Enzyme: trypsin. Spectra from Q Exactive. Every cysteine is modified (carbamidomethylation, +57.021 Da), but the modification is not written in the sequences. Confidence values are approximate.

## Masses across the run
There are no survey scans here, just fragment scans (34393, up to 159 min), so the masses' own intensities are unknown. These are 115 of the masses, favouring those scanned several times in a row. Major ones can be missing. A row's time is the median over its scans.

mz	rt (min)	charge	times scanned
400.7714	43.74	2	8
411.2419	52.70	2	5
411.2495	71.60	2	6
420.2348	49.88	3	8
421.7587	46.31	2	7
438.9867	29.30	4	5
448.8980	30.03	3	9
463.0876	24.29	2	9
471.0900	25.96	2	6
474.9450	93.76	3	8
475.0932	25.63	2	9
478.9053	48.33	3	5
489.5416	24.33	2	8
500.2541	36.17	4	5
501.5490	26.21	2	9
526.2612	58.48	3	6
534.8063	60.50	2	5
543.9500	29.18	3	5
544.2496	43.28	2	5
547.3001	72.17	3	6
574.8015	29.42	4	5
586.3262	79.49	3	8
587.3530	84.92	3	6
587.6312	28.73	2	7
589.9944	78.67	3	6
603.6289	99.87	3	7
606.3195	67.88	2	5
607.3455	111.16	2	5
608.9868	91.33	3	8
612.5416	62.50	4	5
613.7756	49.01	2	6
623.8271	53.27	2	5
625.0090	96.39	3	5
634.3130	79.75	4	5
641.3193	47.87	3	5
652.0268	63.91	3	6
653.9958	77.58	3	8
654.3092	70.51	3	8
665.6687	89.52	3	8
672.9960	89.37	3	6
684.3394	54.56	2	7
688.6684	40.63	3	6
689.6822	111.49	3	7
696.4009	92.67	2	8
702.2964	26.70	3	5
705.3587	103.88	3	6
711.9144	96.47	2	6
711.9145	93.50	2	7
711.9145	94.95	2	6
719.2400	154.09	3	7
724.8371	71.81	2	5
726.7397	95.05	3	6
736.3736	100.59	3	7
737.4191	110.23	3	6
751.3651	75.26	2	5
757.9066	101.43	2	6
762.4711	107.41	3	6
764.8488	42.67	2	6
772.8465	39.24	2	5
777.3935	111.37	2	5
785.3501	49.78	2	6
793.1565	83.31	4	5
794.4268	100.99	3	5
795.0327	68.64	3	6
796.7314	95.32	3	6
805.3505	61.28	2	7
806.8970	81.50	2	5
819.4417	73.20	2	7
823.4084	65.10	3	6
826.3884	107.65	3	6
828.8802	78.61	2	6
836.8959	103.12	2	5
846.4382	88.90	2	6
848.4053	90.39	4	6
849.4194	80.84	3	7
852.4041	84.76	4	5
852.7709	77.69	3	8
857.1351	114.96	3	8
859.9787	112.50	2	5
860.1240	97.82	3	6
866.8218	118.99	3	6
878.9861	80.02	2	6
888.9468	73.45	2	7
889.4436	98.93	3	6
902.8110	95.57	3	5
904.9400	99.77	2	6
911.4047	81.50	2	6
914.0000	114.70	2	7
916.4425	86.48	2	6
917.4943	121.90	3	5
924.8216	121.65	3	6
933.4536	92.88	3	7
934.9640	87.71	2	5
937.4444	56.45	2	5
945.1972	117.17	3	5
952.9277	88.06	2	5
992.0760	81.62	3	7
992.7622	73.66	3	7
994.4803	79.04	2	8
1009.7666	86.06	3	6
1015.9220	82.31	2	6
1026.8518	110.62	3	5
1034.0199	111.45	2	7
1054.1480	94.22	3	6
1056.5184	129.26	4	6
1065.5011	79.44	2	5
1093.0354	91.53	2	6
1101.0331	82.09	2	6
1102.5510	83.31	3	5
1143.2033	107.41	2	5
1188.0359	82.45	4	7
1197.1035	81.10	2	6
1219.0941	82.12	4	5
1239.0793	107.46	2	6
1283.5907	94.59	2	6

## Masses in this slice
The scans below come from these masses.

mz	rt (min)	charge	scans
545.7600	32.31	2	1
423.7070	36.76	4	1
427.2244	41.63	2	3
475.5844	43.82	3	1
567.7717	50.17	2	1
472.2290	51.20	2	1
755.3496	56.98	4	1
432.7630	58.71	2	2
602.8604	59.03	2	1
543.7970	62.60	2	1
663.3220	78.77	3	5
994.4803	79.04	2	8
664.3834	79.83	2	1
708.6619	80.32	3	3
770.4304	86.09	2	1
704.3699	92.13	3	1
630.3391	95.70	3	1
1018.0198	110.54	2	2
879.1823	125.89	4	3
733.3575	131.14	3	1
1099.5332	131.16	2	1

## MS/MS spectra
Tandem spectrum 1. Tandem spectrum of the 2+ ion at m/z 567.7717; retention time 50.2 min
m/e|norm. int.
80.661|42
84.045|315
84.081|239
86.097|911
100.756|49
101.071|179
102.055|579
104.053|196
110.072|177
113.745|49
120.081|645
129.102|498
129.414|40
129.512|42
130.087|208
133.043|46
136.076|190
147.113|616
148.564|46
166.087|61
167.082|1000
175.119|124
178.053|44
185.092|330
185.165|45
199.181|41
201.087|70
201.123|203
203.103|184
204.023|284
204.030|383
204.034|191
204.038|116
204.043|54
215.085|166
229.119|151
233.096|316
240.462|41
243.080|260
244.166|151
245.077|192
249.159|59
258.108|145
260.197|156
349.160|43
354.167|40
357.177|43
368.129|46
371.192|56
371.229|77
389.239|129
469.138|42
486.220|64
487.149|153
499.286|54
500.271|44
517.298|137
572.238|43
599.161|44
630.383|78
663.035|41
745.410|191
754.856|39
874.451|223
Possible identities:
* EMEDLQEIK: firm
Labelled peaks: y1 = 147.113, y2 = 260.197, y3 = 389.239, y4 = 517.298, y5 = 630.383, y6 = 745.410, y7 = 874.451, y1-H2O = 129.102, y1-NH3 = 130.087, y3-H2O = 371.229, y4-H2O = 499.286, y4-NH3 = 500.271, b2-H2O = 243.080, b4-H2O = 487.149, a1 = 102.055, a2 = 233.096, int(DLQ) = 357.177, int(LQE) = 371.192, int(EDLQ) = 486.220, imm E-H2O = 84.045, imm K-NH3 = 84.081, imm L/I = 86.097, imm Q = 101.071, imm M = 104.053

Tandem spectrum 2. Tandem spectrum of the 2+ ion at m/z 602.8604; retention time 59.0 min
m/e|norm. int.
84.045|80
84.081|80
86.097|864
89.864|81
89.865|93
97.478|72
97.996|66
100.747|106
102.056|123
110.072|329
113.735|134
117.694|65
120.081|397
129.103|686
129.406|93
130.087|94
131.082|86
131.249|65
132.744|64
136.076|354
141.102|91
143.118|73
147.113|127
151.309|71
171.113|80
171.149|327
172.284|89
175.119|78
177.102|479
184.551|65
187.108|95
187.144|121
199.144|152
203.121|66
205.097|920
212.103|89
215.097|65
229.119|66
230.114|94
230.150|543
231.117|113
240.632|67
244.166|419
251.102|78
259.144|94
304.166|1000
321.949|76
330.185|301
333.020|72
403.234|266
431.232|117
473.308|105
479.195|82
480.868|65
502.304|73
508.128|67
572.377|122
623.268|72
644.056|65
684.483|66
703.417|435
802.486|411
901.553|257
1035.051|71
Possible identities:
* GFVVVMVTKPK: firm
Labelled peaks: y1 = 147.113, y2 = 244.166, y4 = 473.308, y5 = 572.377, y6 = 703.417, y7 = 802.486, y8 = 901.553, b2 = 205.097, b3 = 304.166, b4 = 403.234, b5 = 502.304, y1-H2O = 129.103, y1-NH3 = 130.087, a2 = 177.102, int(VV-CO) = 171.149, int(VV) = 199.144, int(VM-CO) = 203.121, int(TK) = 230.150, int(VM) = 231.117, int(VVM) = 330.185, int(VMVT) = 431.232, imm K-NH3 = 84.081, imm F = 120.081

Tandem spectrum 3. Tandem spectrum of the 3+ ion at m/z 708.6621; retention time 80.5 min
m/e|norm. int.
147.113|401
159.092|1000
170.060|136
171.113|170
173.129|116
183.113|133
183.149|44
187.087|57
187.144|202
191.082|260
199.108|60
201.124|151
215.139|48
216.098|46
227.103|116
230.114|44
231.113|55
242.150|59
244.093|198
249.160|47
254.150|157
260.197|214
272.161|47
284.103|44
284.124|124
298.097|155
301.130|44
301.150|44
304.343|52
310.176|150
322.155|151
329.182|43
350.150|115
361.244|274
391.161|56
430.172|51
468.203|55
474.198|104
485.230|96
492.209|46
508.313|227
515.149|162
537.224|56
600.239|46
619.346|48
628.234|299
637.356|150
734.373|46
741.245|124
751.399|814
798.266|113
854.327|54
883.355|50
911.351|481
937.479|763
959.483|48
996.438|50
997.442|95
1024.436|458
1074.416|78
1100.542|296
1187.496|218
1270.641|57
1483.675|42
Possible identities:
* IGCHCPEGLYWNEFTLK: firm
Labelled peaks: y1 = 147.113, y2 = 260.197, y3 = 361.244, y4 = 508.313, y5 = 637.356, y6 = 751.399, y7 = 937.479, y8 = 1100.542, y10 = 1270.641, b2 = 171.113, b4 = 468.203, b5 = 628.234, b7 = 854.327, b8 = 911.351, b9 = 1024.436, b10 = 1187.496, y5-H2O = 619.346, y5-H2O^2 = 310.176, y6-NH3 = 734.373, y16-NH3^2 = 997.442, a5 = 600.239, a8 = 883.355, a9 = 996.438, int(TL-CO) = 187.144, int(PE-CO) = 199.108, int(TL) = 215.139, int(NE-CO) = 216.098, int(PE) = 227.103, int(NE) = 244.093, int(PEG) = 284.124, int(CH) = 298.097, int(WN) = 301.130, int(YW-CO) = 322.155, int(YW) = 350.150, int(NEF) = 391.161, int(WNE) = 430.172, int(NEFT) = 492.209, int(GCHC) = 515.149, imm W = 159.092

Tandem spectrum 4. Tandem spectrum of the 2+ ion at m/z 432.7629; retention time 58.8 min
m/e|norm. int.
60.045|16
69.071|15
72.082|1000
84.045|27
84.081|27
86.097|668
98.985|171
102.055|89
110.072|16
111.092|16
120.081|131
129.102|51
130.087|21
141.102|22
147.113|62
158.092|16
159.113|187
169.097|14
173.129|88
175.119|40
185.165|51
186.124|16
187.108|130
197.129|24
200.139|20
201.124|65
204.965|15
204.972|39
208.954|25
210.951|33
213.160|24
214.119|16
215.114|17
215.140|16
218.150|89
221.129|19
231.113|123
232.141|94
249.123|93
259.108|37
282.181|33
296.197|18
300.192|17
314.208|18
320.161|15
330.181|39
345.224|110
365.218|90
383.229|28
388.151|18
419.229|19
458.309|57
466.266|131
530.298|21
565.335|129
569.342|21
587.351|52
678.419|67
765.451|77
Possible identities:
* VSIVTFAK: firm
Labelled peaks: y1 = 147.113, y2 = 218.150, y3 = 365.218, y4 = 466.266, y5 = 565.335, y6 = 678.419, y7 = 765.451, y7^2 = 383.229, b2 = 187.108, b3 = 300.192, y1-H2O = 129.102, y1-NH3 = 130.087, y2-H2O = 200.139, y2-NH3 = 201.124, b2-H2O = 169.097, b3-H2O = 282.181, a2 = 159.113, int(IV-CO) = 185.165, int(IV) = 213.160, int(TF-CO) = 221.129, int(TF-H2O) = 231.113, int(TF) = 249.123, int(IVT-H2O) = 296.197, int(IVT) = 314.208, int(TFA) = 320.161, int(VTFA) = 419.229, imm S = 60.045, imm V = 72.082, imm K-NH3 = 84.081, imm L/I = 86.097, imm F = 120.081

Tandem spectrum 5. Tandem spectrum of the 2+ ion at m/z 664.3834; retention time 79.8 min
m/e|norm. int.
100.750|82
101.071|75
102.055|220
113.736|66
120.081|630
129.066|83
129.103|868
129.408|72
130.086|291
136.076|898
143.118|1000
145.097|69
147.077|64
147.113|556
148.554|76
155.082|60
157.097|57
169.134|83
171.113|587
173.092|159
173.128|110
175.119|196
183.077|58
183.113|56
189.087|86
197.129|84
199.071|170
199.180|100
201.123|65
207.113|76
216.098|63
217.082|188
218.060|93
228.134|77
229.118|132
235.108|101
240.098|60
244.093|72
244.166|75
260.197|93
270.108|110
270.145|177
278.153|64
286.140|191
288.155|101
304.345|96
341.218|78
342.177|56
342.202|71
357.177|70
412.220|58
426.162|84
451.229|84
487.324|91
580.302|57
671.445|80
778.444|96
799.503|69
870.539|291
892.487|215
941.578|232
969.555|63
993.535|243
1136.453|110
Possible identities:
* GLDTAAQAINLLK: firm
Labelled peaks: y1 = 147.113, y2 = 260.197, y4 = 487.324, y6 = 671.445, y7 = 799.503, y8 = 870.539, y9 = 941.578, b2 = 171.113, b3 = 286.140, y1-H2O = 129.103, y1-NH3 = 130.086, a2 = 143.118, int(INL) = 341.218, int(AAQA) = 342.177, imm Q = 101.071

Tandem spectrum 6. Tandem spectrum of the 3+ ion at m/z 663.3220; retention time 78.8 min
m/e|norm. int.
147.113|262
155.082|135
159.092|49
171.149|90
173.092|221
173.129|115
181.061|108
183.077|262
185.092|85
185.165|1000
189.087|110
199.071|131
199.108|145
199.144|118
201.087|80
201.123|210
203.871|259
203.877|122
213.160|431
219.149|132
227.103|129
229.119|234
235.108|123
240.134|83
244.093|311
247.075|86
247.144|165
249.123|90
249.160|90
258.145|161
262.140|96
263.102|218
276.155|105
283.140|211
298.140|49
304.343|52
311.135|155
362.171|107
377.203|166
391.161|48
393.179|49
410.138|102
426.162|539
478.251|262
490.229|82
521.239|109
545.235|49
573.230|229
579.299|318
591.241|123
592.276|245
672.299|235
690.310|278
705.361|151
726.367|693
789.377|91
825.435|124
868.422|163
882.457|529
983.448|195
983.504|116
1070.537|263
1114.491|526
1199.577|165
Possible identities:
* EAGADFVVESTGVFTTTEK: firm
Labelled peaks: y1 = 147.113, y2 = 276.155, y3 = 377.203, y4 = 478.251, y5 = 579.299, y6 = 726.367, y7 = 825.435, y8 = 882.457, y9 = 983.504, y10 = 1070.537, y11 = 1199.577, b2 = 201.087, b6 = 591.241, b7 = 690.310, b8 = 789.377, y2-H2O = 258.145, b2-H2O = 183.077, b4-H2O = 311.135, b5-H2O = 426.162, b6-H2O = 573.230, b7-H2O = 672.299, a2 = 173.092, int(VV-CO) = 171.149, int(ST) = 189.087, int(VV) = 199.144, int(VE-CO) = 201.123, int(FV-CO) = 219.149, int(VE) = 229.119, int(DF-CO) = 235.108, int(GAD) = 244.093, int(FV) = 247.144, int(FT) = 249.123, int(DF) = 263.102, int(DFV) = 362.171, int(GADF) = 391.161

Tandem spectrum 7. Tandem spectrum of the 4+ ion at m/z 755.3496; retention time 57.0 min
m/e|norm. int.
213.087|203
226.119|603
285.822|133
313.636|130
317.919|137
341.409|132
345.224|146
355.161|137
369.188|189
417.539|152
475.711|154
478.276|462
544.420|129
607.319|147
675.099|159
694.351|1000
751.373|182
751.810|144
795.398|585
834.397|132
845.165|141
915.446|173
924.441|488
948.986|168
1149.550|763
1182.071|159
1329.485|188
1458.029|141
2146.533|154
Possible identities:
* RPDLPDGHDGWQAHDATPQETSEGVFR: good
Labelled peaks: y4 = 478.276, y5 = 607.319, y7 = 795.398, y8 = 924.441, y10 = 1149.550, b3 = 369.188, b6 = 694.351, b7 = 751.373, int(PD) = 213.087, int(PQ) = 226.119, int(PQE) = 355.161

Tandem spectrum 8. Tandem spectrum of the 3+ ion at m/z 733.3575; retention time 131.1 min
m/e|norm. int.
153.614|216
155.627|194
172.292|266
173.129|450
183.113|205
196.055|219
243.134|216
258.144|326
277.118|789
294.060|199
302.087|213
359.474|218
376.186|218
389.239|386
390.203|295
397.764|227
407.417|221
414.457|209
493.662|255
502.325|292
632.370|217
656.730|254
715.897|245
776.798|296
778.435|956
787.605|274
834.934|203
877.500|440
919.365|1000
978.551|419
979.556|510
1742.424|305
Possible identities:
* QELNMMGDMAVTVFEILEK: good
Labelled peaks: y3 = 389.239, y4 = 502.325, y6 = 778.435, y7 = 877.500, y8 = 978.551, b8 = 919.365, y2-H2O = 258.144, int(VFE) = 376.186, int(FEI) = 390.203, y8 iso1 = 979.556

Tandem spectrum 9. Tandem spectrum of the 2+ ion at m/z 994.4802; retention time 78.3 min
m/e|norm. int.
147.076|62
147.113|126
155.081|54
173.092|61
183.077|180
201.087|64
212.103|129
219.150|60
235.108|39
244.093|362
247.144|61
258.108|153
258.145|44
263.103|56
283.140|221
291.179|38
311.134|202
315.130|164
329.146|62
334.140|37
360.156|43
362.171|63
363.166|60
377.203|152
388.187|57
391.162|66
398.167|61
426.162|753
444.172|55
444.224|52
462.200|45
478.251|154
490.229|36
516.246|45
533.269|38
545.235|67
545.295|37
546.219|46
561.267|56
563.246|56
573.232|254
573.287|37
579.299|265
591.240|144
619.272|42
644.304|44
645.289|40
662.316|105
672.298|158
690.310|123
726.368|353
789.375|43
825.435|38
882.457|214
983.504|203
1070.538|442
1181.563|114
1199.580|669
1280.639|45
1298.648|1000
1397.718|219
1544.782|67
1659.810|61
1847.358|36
The same neutral mass as scan 6, at another charge and at about the same time. Recurring here: scan 6's y4, y5, y6, y7, y8, y9, y10 and y11.
Possible identities:
* EAGADFVVESTGVFTTTEK: firm
Labelled peaks: y1 = 147.113, y3 = 377.203, y4 = 478.251, y5 = 579.299, y6 = 726.368, y7 = 825.435, y8 = 882.457, y9 = 983.504, y10 = 1070.538, y11 = 1199.580, y12 = 1298.648, y13 = 1397.718, y14 = 1544.782, y15 = 1659.810, b2 = 201.087, b3 = 258.108, b4 = 329.146, b5 = 444.172, b6 = 591.240, b7 = 690.310, b8 = 789.375, y2-H2O = 258.145, y11-H2O = 1181.563, y12-H2O = 1280.639, b2-H2O = 183.077, b4-H2O = 311.134, b5-H2O = 426.162, b6-H2O = 573.232, b7-H2O = 672.298, a2 = 173.092, a6 = 563.246, a7 = 662.316, int(FV-CO) = 219.150, int(DF-CO) = 235.108, int(GAD) = 244.093, int(FV) = 247.144, int(DF) = 263.103, int(AGAD) = 315.130, int(ADF) = 334.140, int(DFV) = 362.171, int(GADF) = 391.162

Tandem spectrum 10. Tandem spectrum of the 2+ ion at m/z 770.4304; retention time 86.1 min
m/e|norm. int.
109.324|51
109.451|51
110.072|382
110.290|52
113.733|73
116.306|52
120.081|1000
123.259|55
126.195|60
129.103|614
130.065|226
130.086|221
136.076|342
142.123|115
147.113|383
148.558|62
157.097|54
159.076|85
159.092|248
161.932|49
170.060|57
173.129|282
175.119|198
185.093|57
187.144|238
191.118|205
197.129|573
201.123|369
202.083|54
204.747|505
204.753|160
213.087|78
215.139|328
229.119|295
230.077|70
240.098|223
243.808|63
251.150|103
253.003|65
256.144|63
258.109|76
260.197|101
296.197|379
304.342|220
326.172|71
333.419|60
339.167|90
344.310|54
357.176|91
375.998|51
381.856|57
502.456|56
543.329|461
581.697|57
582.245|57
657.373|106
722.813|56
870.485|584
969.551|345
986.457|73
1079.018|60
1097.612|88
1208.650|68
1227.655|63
Possible identities:
* LTVEQVVNNPWIK: firm
Labelled peaks: y1 = 147.113, y2 = 260.197, y4 = 543.329, y5 = 657.373, y7 = 870.485, y8 = 969.551, y9 = 1097.612, b2 = 215.139, y1-H2O = 129.103, y1-NH3 = 130.086, y10-H2O = 1208.650, b2-H2O = 197.129, b3-H2O = 296.197, a2 = 187.144, int(VEQ-H2O) = 339.167, int(VEQ) = 357.176, imm W = 159.092

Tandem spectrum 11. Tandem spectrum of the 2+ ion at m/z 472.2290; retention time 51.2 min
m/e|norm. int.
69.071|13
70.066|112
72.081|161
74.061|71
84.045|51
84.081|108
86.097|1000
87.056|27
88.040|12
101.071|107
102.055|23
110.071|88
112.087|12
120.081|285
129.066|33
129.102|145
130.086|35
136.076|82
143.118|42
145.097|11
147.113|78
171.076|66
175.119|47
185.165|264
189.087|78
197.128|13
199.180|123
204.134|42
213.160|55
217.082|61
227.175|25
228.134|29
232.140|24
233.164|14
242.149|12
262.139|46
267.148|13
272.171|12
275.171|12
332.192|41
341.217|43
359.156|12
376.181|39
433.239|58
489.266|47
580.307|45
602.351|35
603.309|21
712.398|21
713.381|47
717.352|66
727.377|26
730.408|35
Possible identities:
* TDFFTGAGK: firm
Labelled peaks: y1 = 147.113, y2 = 204.134, y3 = 275.171, y4 = 332.192, y5 = 433.239, y6 = 580.307, y7 = 727.377, b2 = 217.082, y1-H2O = 129.102, y1-NH3 = 130.086, a1 = 74.061, a2 = 189.087, imm K-NH3 = 84.081, imm D = 88.040, imm F = 120.081

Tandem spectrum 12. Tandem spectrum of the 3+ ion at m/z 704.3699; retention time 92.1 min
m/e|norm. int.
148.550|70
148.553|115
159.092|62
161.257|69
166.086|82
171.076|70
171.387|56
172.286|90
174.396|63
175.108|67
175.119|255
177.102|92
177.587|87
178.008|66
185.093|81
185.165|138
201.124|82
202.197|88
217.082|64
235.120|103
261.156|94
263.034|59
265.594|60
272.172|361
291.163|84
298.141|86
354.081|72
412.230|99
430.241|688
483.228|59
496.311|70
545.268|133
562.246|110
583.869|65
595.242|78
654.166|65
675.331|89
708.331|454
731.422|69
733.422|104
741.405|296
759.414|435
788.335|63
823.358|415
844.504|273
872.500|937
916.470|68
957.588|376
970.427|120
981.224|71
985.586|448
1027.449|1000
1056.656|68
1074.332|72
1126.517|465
Possible identities:
* RPFGISTLIVGFDYDGTPR: firm
Labelled peaks: y1 = 175.119, y2 = 272.172, y4 = 430.241, y5 = 545.268, y6 = 708.331, y7 = 823.358, y8 = 970.427, y9 = 1027.449, y10 = 1126.517, b7 = 759.414, b8 = 872.500, b9 = 985.586, y4-H2O = 412.230, b7-H2O = 741.405, a7 = 731.422, a8 = 844.504, a9 = 957.588, int(IS) = 201.124

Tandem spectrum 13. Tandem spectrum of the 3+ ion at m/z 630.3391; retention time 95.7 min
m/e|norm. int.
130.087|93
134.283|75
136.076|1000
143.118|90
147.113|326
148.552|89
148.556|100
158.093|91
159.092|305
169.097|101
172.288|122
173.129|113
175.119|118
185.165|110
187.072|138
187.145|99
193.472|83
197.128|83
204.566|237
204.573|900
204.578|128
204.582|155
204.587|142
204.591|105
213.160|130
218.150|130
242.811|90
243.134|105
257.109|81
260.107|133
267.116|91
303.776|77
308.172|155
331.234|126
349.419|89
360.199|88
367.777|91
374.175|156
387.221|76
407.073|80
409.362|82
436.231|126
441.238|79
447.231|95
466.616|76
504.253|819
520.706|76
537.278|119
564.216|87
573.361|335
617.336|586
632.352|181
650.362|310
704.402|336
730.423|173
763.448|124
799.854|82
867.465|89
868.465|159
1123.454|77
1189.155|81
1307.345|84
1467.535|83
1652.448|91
Possible identities:
* VAHQTIIMQYMLELAK: firm
Labelled peaks: y1 = 147.113, y2 = 218.150, y3 = 331.234, y5 = 573.361, y6 = 704.402, y7 = 867.465, b3 = 308.172, b4 = 436.231, b5 = 537.278, b6 = 650.362, b7 = 763.448, y1-NH3 = 130.087, b6-H2O = 632.352, a2 = 143.118, int(MLE) = 374.175, imm Y = 136.076

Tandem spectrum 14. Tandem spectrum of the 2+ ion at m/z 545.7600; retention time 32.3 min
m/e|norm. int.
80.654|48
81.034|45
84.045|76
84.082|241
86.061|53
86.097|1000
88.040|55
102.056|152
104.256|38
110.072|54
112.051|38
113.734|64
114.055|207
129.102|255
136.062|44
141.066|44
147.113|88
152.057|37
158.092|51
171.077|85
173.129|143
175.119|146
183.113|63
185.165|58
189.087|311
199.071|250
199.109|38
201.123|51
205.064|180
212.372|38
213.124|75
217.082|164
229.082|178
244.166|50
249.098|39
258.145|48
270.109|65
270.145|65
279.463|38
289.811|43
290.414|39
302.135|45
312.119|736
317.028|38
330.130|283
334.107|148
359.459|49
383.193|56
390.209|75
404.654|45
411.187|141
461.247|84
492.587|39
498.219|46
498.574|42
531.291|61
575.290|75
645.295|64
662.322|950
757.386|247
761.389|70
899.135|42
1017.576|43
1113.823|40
Possible identities:
* [+42.0106]-ADTVSNAGSAR: firm
Labelled peaks: y1 = 175.119, y4 = 390.209, y5 = 461.247, y6 = 575.290, y7 = 662.322, y8 = 761.389, b1 = 114.055, b2 = 229.082, b3 = 330.130, y1-NH3 = 158.092, y7-NH3 = 645.295, b3-H2O = 312.119, b4-H2O = 411.187, b5-H2O = 498.219, a1 = 86.061, a3 = 302.135, imm D = 88.040

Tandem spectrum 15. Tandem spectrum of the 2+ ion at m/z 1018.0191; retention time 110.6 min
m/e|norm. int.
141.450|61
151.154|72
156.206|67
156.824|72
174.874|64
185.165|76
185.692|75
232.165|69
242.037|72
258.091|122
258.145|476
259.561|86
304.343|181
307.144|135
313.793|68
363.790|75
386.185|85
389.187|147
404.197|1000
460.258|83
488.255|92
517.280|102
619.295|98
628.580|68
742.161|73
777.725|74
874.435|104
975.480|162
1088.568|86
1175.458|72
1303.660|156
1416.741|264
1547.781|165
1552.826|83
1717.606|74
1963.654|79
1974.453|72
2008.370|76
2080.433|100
Possible identities:
* SGIMVMLSQLTLDELPCK: firm
Labelled peaks: y2 = 307.144, y3 = 404.197, y4 = 517.280, y7 = 874.435, y8 = 975.480, y9 = 1088.568, y11 = 1303.660, y12 = 1416.741, y13 = 1547.781, b3 = 258.145, b4 = 389.187, b5 = 488.255, b6 = 619.295, y3-H2O = 386.185, a5 = 460.258, int(PC) = 258.091

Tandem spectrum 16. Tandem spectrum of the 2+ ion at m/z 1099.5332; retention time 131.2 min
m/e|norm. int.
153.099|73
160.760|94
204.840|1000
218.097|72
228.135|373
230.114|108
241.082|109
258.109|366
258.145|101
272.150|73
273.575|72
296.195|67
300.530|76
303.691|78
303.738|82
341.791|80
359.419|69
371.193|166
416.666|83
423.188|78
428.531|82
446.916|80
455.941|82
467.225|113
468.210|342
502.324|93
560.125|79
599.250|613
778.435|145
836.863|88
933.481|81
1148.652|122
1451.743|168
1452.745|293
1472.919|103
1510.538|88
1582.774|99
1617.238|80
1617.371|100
Possible identities:
* QELNMMGDMAVTVFEILEK: good
Labelled peaks: y4 = 502.324, y6 = 778.435, y10 = 1148.652, y13 = 1451.743, y14 = 1582.774, b2 = 258.109, b3 = 371.193, y2-H2O = 258.145, b2-NH3 = 241.082, b4-H2O = 467.225, b4-NH3 = 468.210, b5-NH3 = 599.250, a2 = 230.114, int(LN) = 228.135, y13 iso1 = 1452.745

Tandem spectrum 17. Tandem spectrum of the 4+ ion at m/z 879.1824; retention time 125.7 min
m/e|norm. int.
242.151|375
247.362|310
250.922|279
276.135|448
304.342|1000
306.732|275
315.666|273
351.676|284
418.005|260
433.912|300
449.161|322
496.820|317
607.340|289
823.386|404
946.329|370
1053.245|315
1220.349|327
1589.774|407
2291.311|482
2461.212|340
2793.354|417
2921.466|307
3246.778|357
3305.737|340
Possible identities: unassigned

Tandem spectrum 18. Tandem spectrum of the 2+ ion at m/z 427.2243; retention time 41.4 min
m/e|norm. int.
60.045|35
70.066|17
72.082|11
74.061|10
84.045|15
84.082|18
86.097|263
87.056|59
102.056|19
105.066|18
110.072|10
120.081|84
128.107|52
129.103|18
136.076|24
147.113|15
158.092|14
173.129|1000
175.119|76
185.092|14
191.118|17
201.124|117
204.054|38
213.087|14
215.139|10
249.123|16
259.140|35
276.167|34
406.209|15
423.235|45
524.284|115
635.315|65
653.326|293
Possible identities:
* SIETFTR: good
Labelled peaks: y1 = 175.119, y2 = 276.167, y3 = 423.235, y4 = 524.284, y5 = 653.326, b2 = 201.124, y1-NH3 = 158.092, y2-NH3 = 259.140, y3-NH3 = 406.209, y5-H2O = 635.315, a1 = 60.045, a2 = 173.129, int(TF) = 249.123, imm T = 74.061, imm E-H2O = 84.045, imm L/I = 86.097, imm E = 102.056, imm F = 120.081

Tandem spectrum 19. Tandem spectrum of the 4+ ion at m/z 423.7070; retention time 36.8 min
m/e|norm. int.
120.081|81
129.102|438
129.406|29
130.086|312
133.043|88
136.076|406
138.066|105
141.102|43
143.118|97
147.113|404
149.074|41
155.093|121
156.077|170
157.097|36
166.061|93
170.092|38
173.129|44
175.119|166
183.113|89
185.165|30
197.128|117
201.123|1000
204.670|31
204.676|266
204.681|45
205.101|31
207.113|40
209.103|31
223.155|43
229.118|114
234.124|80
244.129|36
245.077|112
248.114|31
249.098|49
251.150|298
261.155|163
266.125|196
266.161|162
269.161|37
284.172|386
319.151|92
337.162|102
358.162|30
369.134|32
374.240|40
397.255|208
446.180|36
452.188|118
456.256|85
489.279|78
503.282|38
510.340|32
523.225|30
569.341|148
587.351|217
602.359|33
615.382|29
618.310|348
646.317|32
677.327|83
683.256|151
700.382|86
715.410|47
Possible identities:
* HQADACHAYQILHK: firm
Labelled peaks: y1 = 147.113, y2 = 284.172, y3 = 397.255, y4 = 510.340, b2 = 266.125, b3 = 337.162, b4 = 452.188, b5 = 523.225, b6 = 683.256, b8^2 = 446.180, y1-H2O = 129.102, y1-NH3 = 130.086, y2-H2O = 266.161, b2-H2O = 248.114, b2-NH3 = 249.098, b3-H2O = 319.151, int(ACH) = 369.134, imm C(cam) = 133.043, imm Y = 136.076

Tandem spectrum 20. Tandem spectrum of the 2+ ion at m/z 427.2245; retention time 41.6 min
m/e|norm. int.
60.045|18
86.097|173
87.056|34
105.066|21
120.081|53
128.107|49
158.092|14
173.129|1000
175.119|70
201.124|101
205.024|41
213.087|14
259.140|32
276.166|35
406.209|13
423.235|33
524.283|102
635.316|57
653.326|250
Same precursor as scan 18 and at about the same time. The peaks in common include that scan's b2, y1, y2, y3, y4 and y5.
Possible identities:
* SIETFTR: good
Labelled peaks: y1 = 175.119, y2 = 276.166, y3 = 423.235, y4 = 524.283, y5 = 653.326, b2 = 201.124, y1-NH3 = 158.092, y2-NH3 = 259.140, y3-NH3 = 406.209, y5-H2O = 635.316, a1 = 60.045, a2 = 173.129, imm L/I = 86.097, imm F = 120.081

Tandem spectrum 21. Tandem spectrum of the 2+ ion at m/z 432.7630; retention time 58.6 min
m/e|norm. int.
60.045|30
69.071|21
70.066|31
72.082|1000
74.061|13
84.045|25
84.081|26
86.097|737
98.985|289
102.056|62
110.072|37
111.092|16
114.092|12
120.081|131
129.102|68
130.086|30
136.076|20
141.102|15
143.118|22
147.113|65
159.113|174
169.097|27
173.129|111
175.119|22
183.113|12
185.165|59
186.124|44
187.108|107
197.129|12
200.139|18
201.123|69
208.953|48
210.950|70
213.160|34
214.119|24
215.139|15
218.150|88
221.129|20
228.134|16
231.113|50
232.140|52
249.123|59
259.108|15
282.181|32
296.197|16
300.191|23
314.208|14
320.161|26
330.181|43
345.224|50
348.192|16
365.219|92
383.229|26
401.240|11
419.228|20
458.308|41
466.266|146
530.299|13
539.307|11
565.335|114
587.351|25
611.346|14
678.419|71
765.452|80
Same precursor as scan 4 and at about the same time. The peaks in common include scan 4's y1, y2, y3, y4, y5, y6, y7 and y7^2.
Possible identities:
* VSIVTFAK: firm
Labelled peaks: y1 = 147.113, y2 = 218.150, y3 = 365.219, y4 = 466.266, y5 = 565.335, y6 = 678.419, y7 = 765.452, y7^2 = 383.229, b2 = 187.108, b3 = 300.191, y1-H2O = 129.102, y1-NH3 = 130.086, y2-H2O = 200.139, y2-NH3 = 201.123, y3-NH3 = 348.192, b2-H2O = 169.097, b3-H2O = 282.181, a2 = 159.113, int(IV-CO) = 185.165, int(IV) = 213.160, int(TF-CO) = 221.129, int(TF-H2O) = 231.113, int(TF) = 249.123, int(IVT-H2O) = 296.197, int(IVT) = 314.208, int(TFA) = 320.161, int(SIVT) = 401.240, int(VTFA) = 419.228, imm S = 60.045, imm V = 72.082, imm T = 74.061, imm K-NH3 = 84.081, imm L/I = 86.097, imm F = 120.081

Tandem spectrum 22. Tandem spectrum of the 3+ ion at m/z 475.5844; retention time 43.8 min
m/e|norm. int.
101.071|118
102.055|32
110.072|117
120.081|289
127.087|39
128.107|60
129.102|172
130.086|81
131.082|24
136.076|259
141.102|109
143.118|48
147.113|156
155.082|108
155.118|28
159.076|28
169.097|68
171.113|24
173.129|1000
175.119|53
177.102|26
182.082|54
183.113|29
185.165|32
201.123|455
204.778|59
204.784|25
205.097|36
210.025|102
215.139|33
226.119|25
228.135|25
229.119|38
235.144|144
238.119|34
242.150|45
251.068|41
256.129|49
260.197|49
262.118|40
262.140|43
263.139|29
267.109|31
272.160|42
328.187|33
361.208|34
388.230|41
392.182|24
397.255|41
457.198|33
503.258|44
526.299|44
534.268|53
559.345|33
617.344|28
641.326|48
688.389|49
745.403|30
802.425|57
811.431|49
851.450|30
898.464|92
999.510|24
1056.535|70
Possible identities:
* TVAPGTSGLDEHLK: firm
Labelled peaks: y1 = 147.113, y2 = 260.197, y3 = 397.255, y4 = 526.299, y5 = 641.326, y7 = 811.431, y8 = 898.464, y9 = 999.510, y10 = 1056.535, b2 = 201.123, b3 = 272.160, y1-H2O = 129.102, y1-NH3 = 130.086, b2-H2O = 183.113, a2 = 173.129, int(PG-CO) = 127.087, int(GT-CO) = 131.082, int(AP-CO) = 141.102, int(VA-CO) = 143.118, int(PG) = 155.082, int(GT) = 159.076, int(AP) = 169.097, int(VA) = 171.113, int(APG) = 226.119, int(LD) = 229.119, int(PGT-H2O) = 238.119, int(PGT) = 256.129, int(EH) = 267.109, imm E = 102.055, imm H = 110.072

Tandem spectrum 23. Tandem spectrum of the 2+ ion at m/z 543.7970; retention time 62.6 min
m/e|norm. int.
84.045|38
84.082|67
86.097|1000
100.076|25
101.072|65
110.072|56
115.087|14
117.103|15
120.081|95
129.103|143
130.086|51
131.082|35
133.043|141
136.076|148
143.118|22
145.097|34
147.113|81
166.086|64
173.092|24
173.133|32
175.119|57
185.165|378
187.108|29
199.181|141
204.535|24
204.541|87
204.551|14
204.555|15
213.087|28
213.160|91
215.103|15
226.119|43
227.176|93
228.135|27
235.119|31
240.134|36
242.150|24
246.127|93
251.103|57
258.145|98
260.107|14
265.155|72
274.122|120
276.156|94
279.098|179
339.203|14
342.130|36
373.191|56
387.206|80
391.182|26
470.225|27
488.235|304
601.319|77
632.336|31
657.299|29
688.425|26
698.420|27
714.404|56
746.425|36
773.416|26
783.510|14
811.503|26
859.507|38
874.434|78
Possible identities:
* LVCLLPDEK: firm
Labelled peaks: y1 = 147.113, y2 = 276.156, y3 = 391.182, y4 = 488.235, y5 = 601.319, y6 = 714.404, y7 = 874.434, b2 = 213.160, b3 = 373.191, y1-H2O = 129.103, y1-NH3 = 130.086, y2-H2O = 258.145, y4-H2O = 470.225, a2 = 185.165, int(LL-CO) = 199.181, int(PD) = 213.087, int(LL) = 227.176, int(CL-CO) = 246.127, int(VC) = 260.107, int(CL) = 274.122, int(PDE) = 342.130, int(CLL) = 387.206, imm E-H2O = 84.045, imm K-NH3 = 84.082, imm L/I = 86.097, imm C(cam) = 133.043

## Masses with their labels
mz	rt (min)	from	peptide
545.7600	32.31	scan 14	[+42.0106]-ADTVSNAGSAR
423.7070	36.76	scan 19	HQADACHAYQILHK
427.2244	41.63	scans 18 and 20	SIETFTR
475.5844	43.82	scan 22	TVAPGTSGLDEHLK
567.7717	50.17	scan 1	EMEDLQEIK
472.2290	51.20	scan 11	TDFFTGAGK
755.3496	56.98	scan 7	RPDLPDGHDGWQAHDATPQETSEGVFR
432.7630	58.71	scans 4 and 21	VSIVTFAK
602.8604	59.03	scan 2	GFVVVMVTKPK
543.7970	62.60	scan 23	LVCLLPDEK
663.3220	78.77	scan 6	EAGADFVVESTGVFTTTEK
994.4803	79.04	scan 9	EAGADFVVESTGVFTTTEK
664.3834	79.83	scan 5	GLDTAAQAINLLK
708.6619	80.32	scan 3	IGCHCPEGLYWNEFTLK
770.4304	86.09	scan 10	LTVEQVVNNPWIK
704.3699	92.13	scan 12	RPFGISTLIVGFDYDGTPR
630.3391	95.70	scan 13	VAHQTIIMQYMLELAK
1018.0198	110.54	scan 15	SGIMVMLSQLTLDELPCK
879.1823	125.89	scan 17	unassigned
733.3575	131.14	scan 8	QELNMMGDMAVTVFEILEK
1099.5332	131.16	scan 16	QELNMMGDMAVTVFEILEK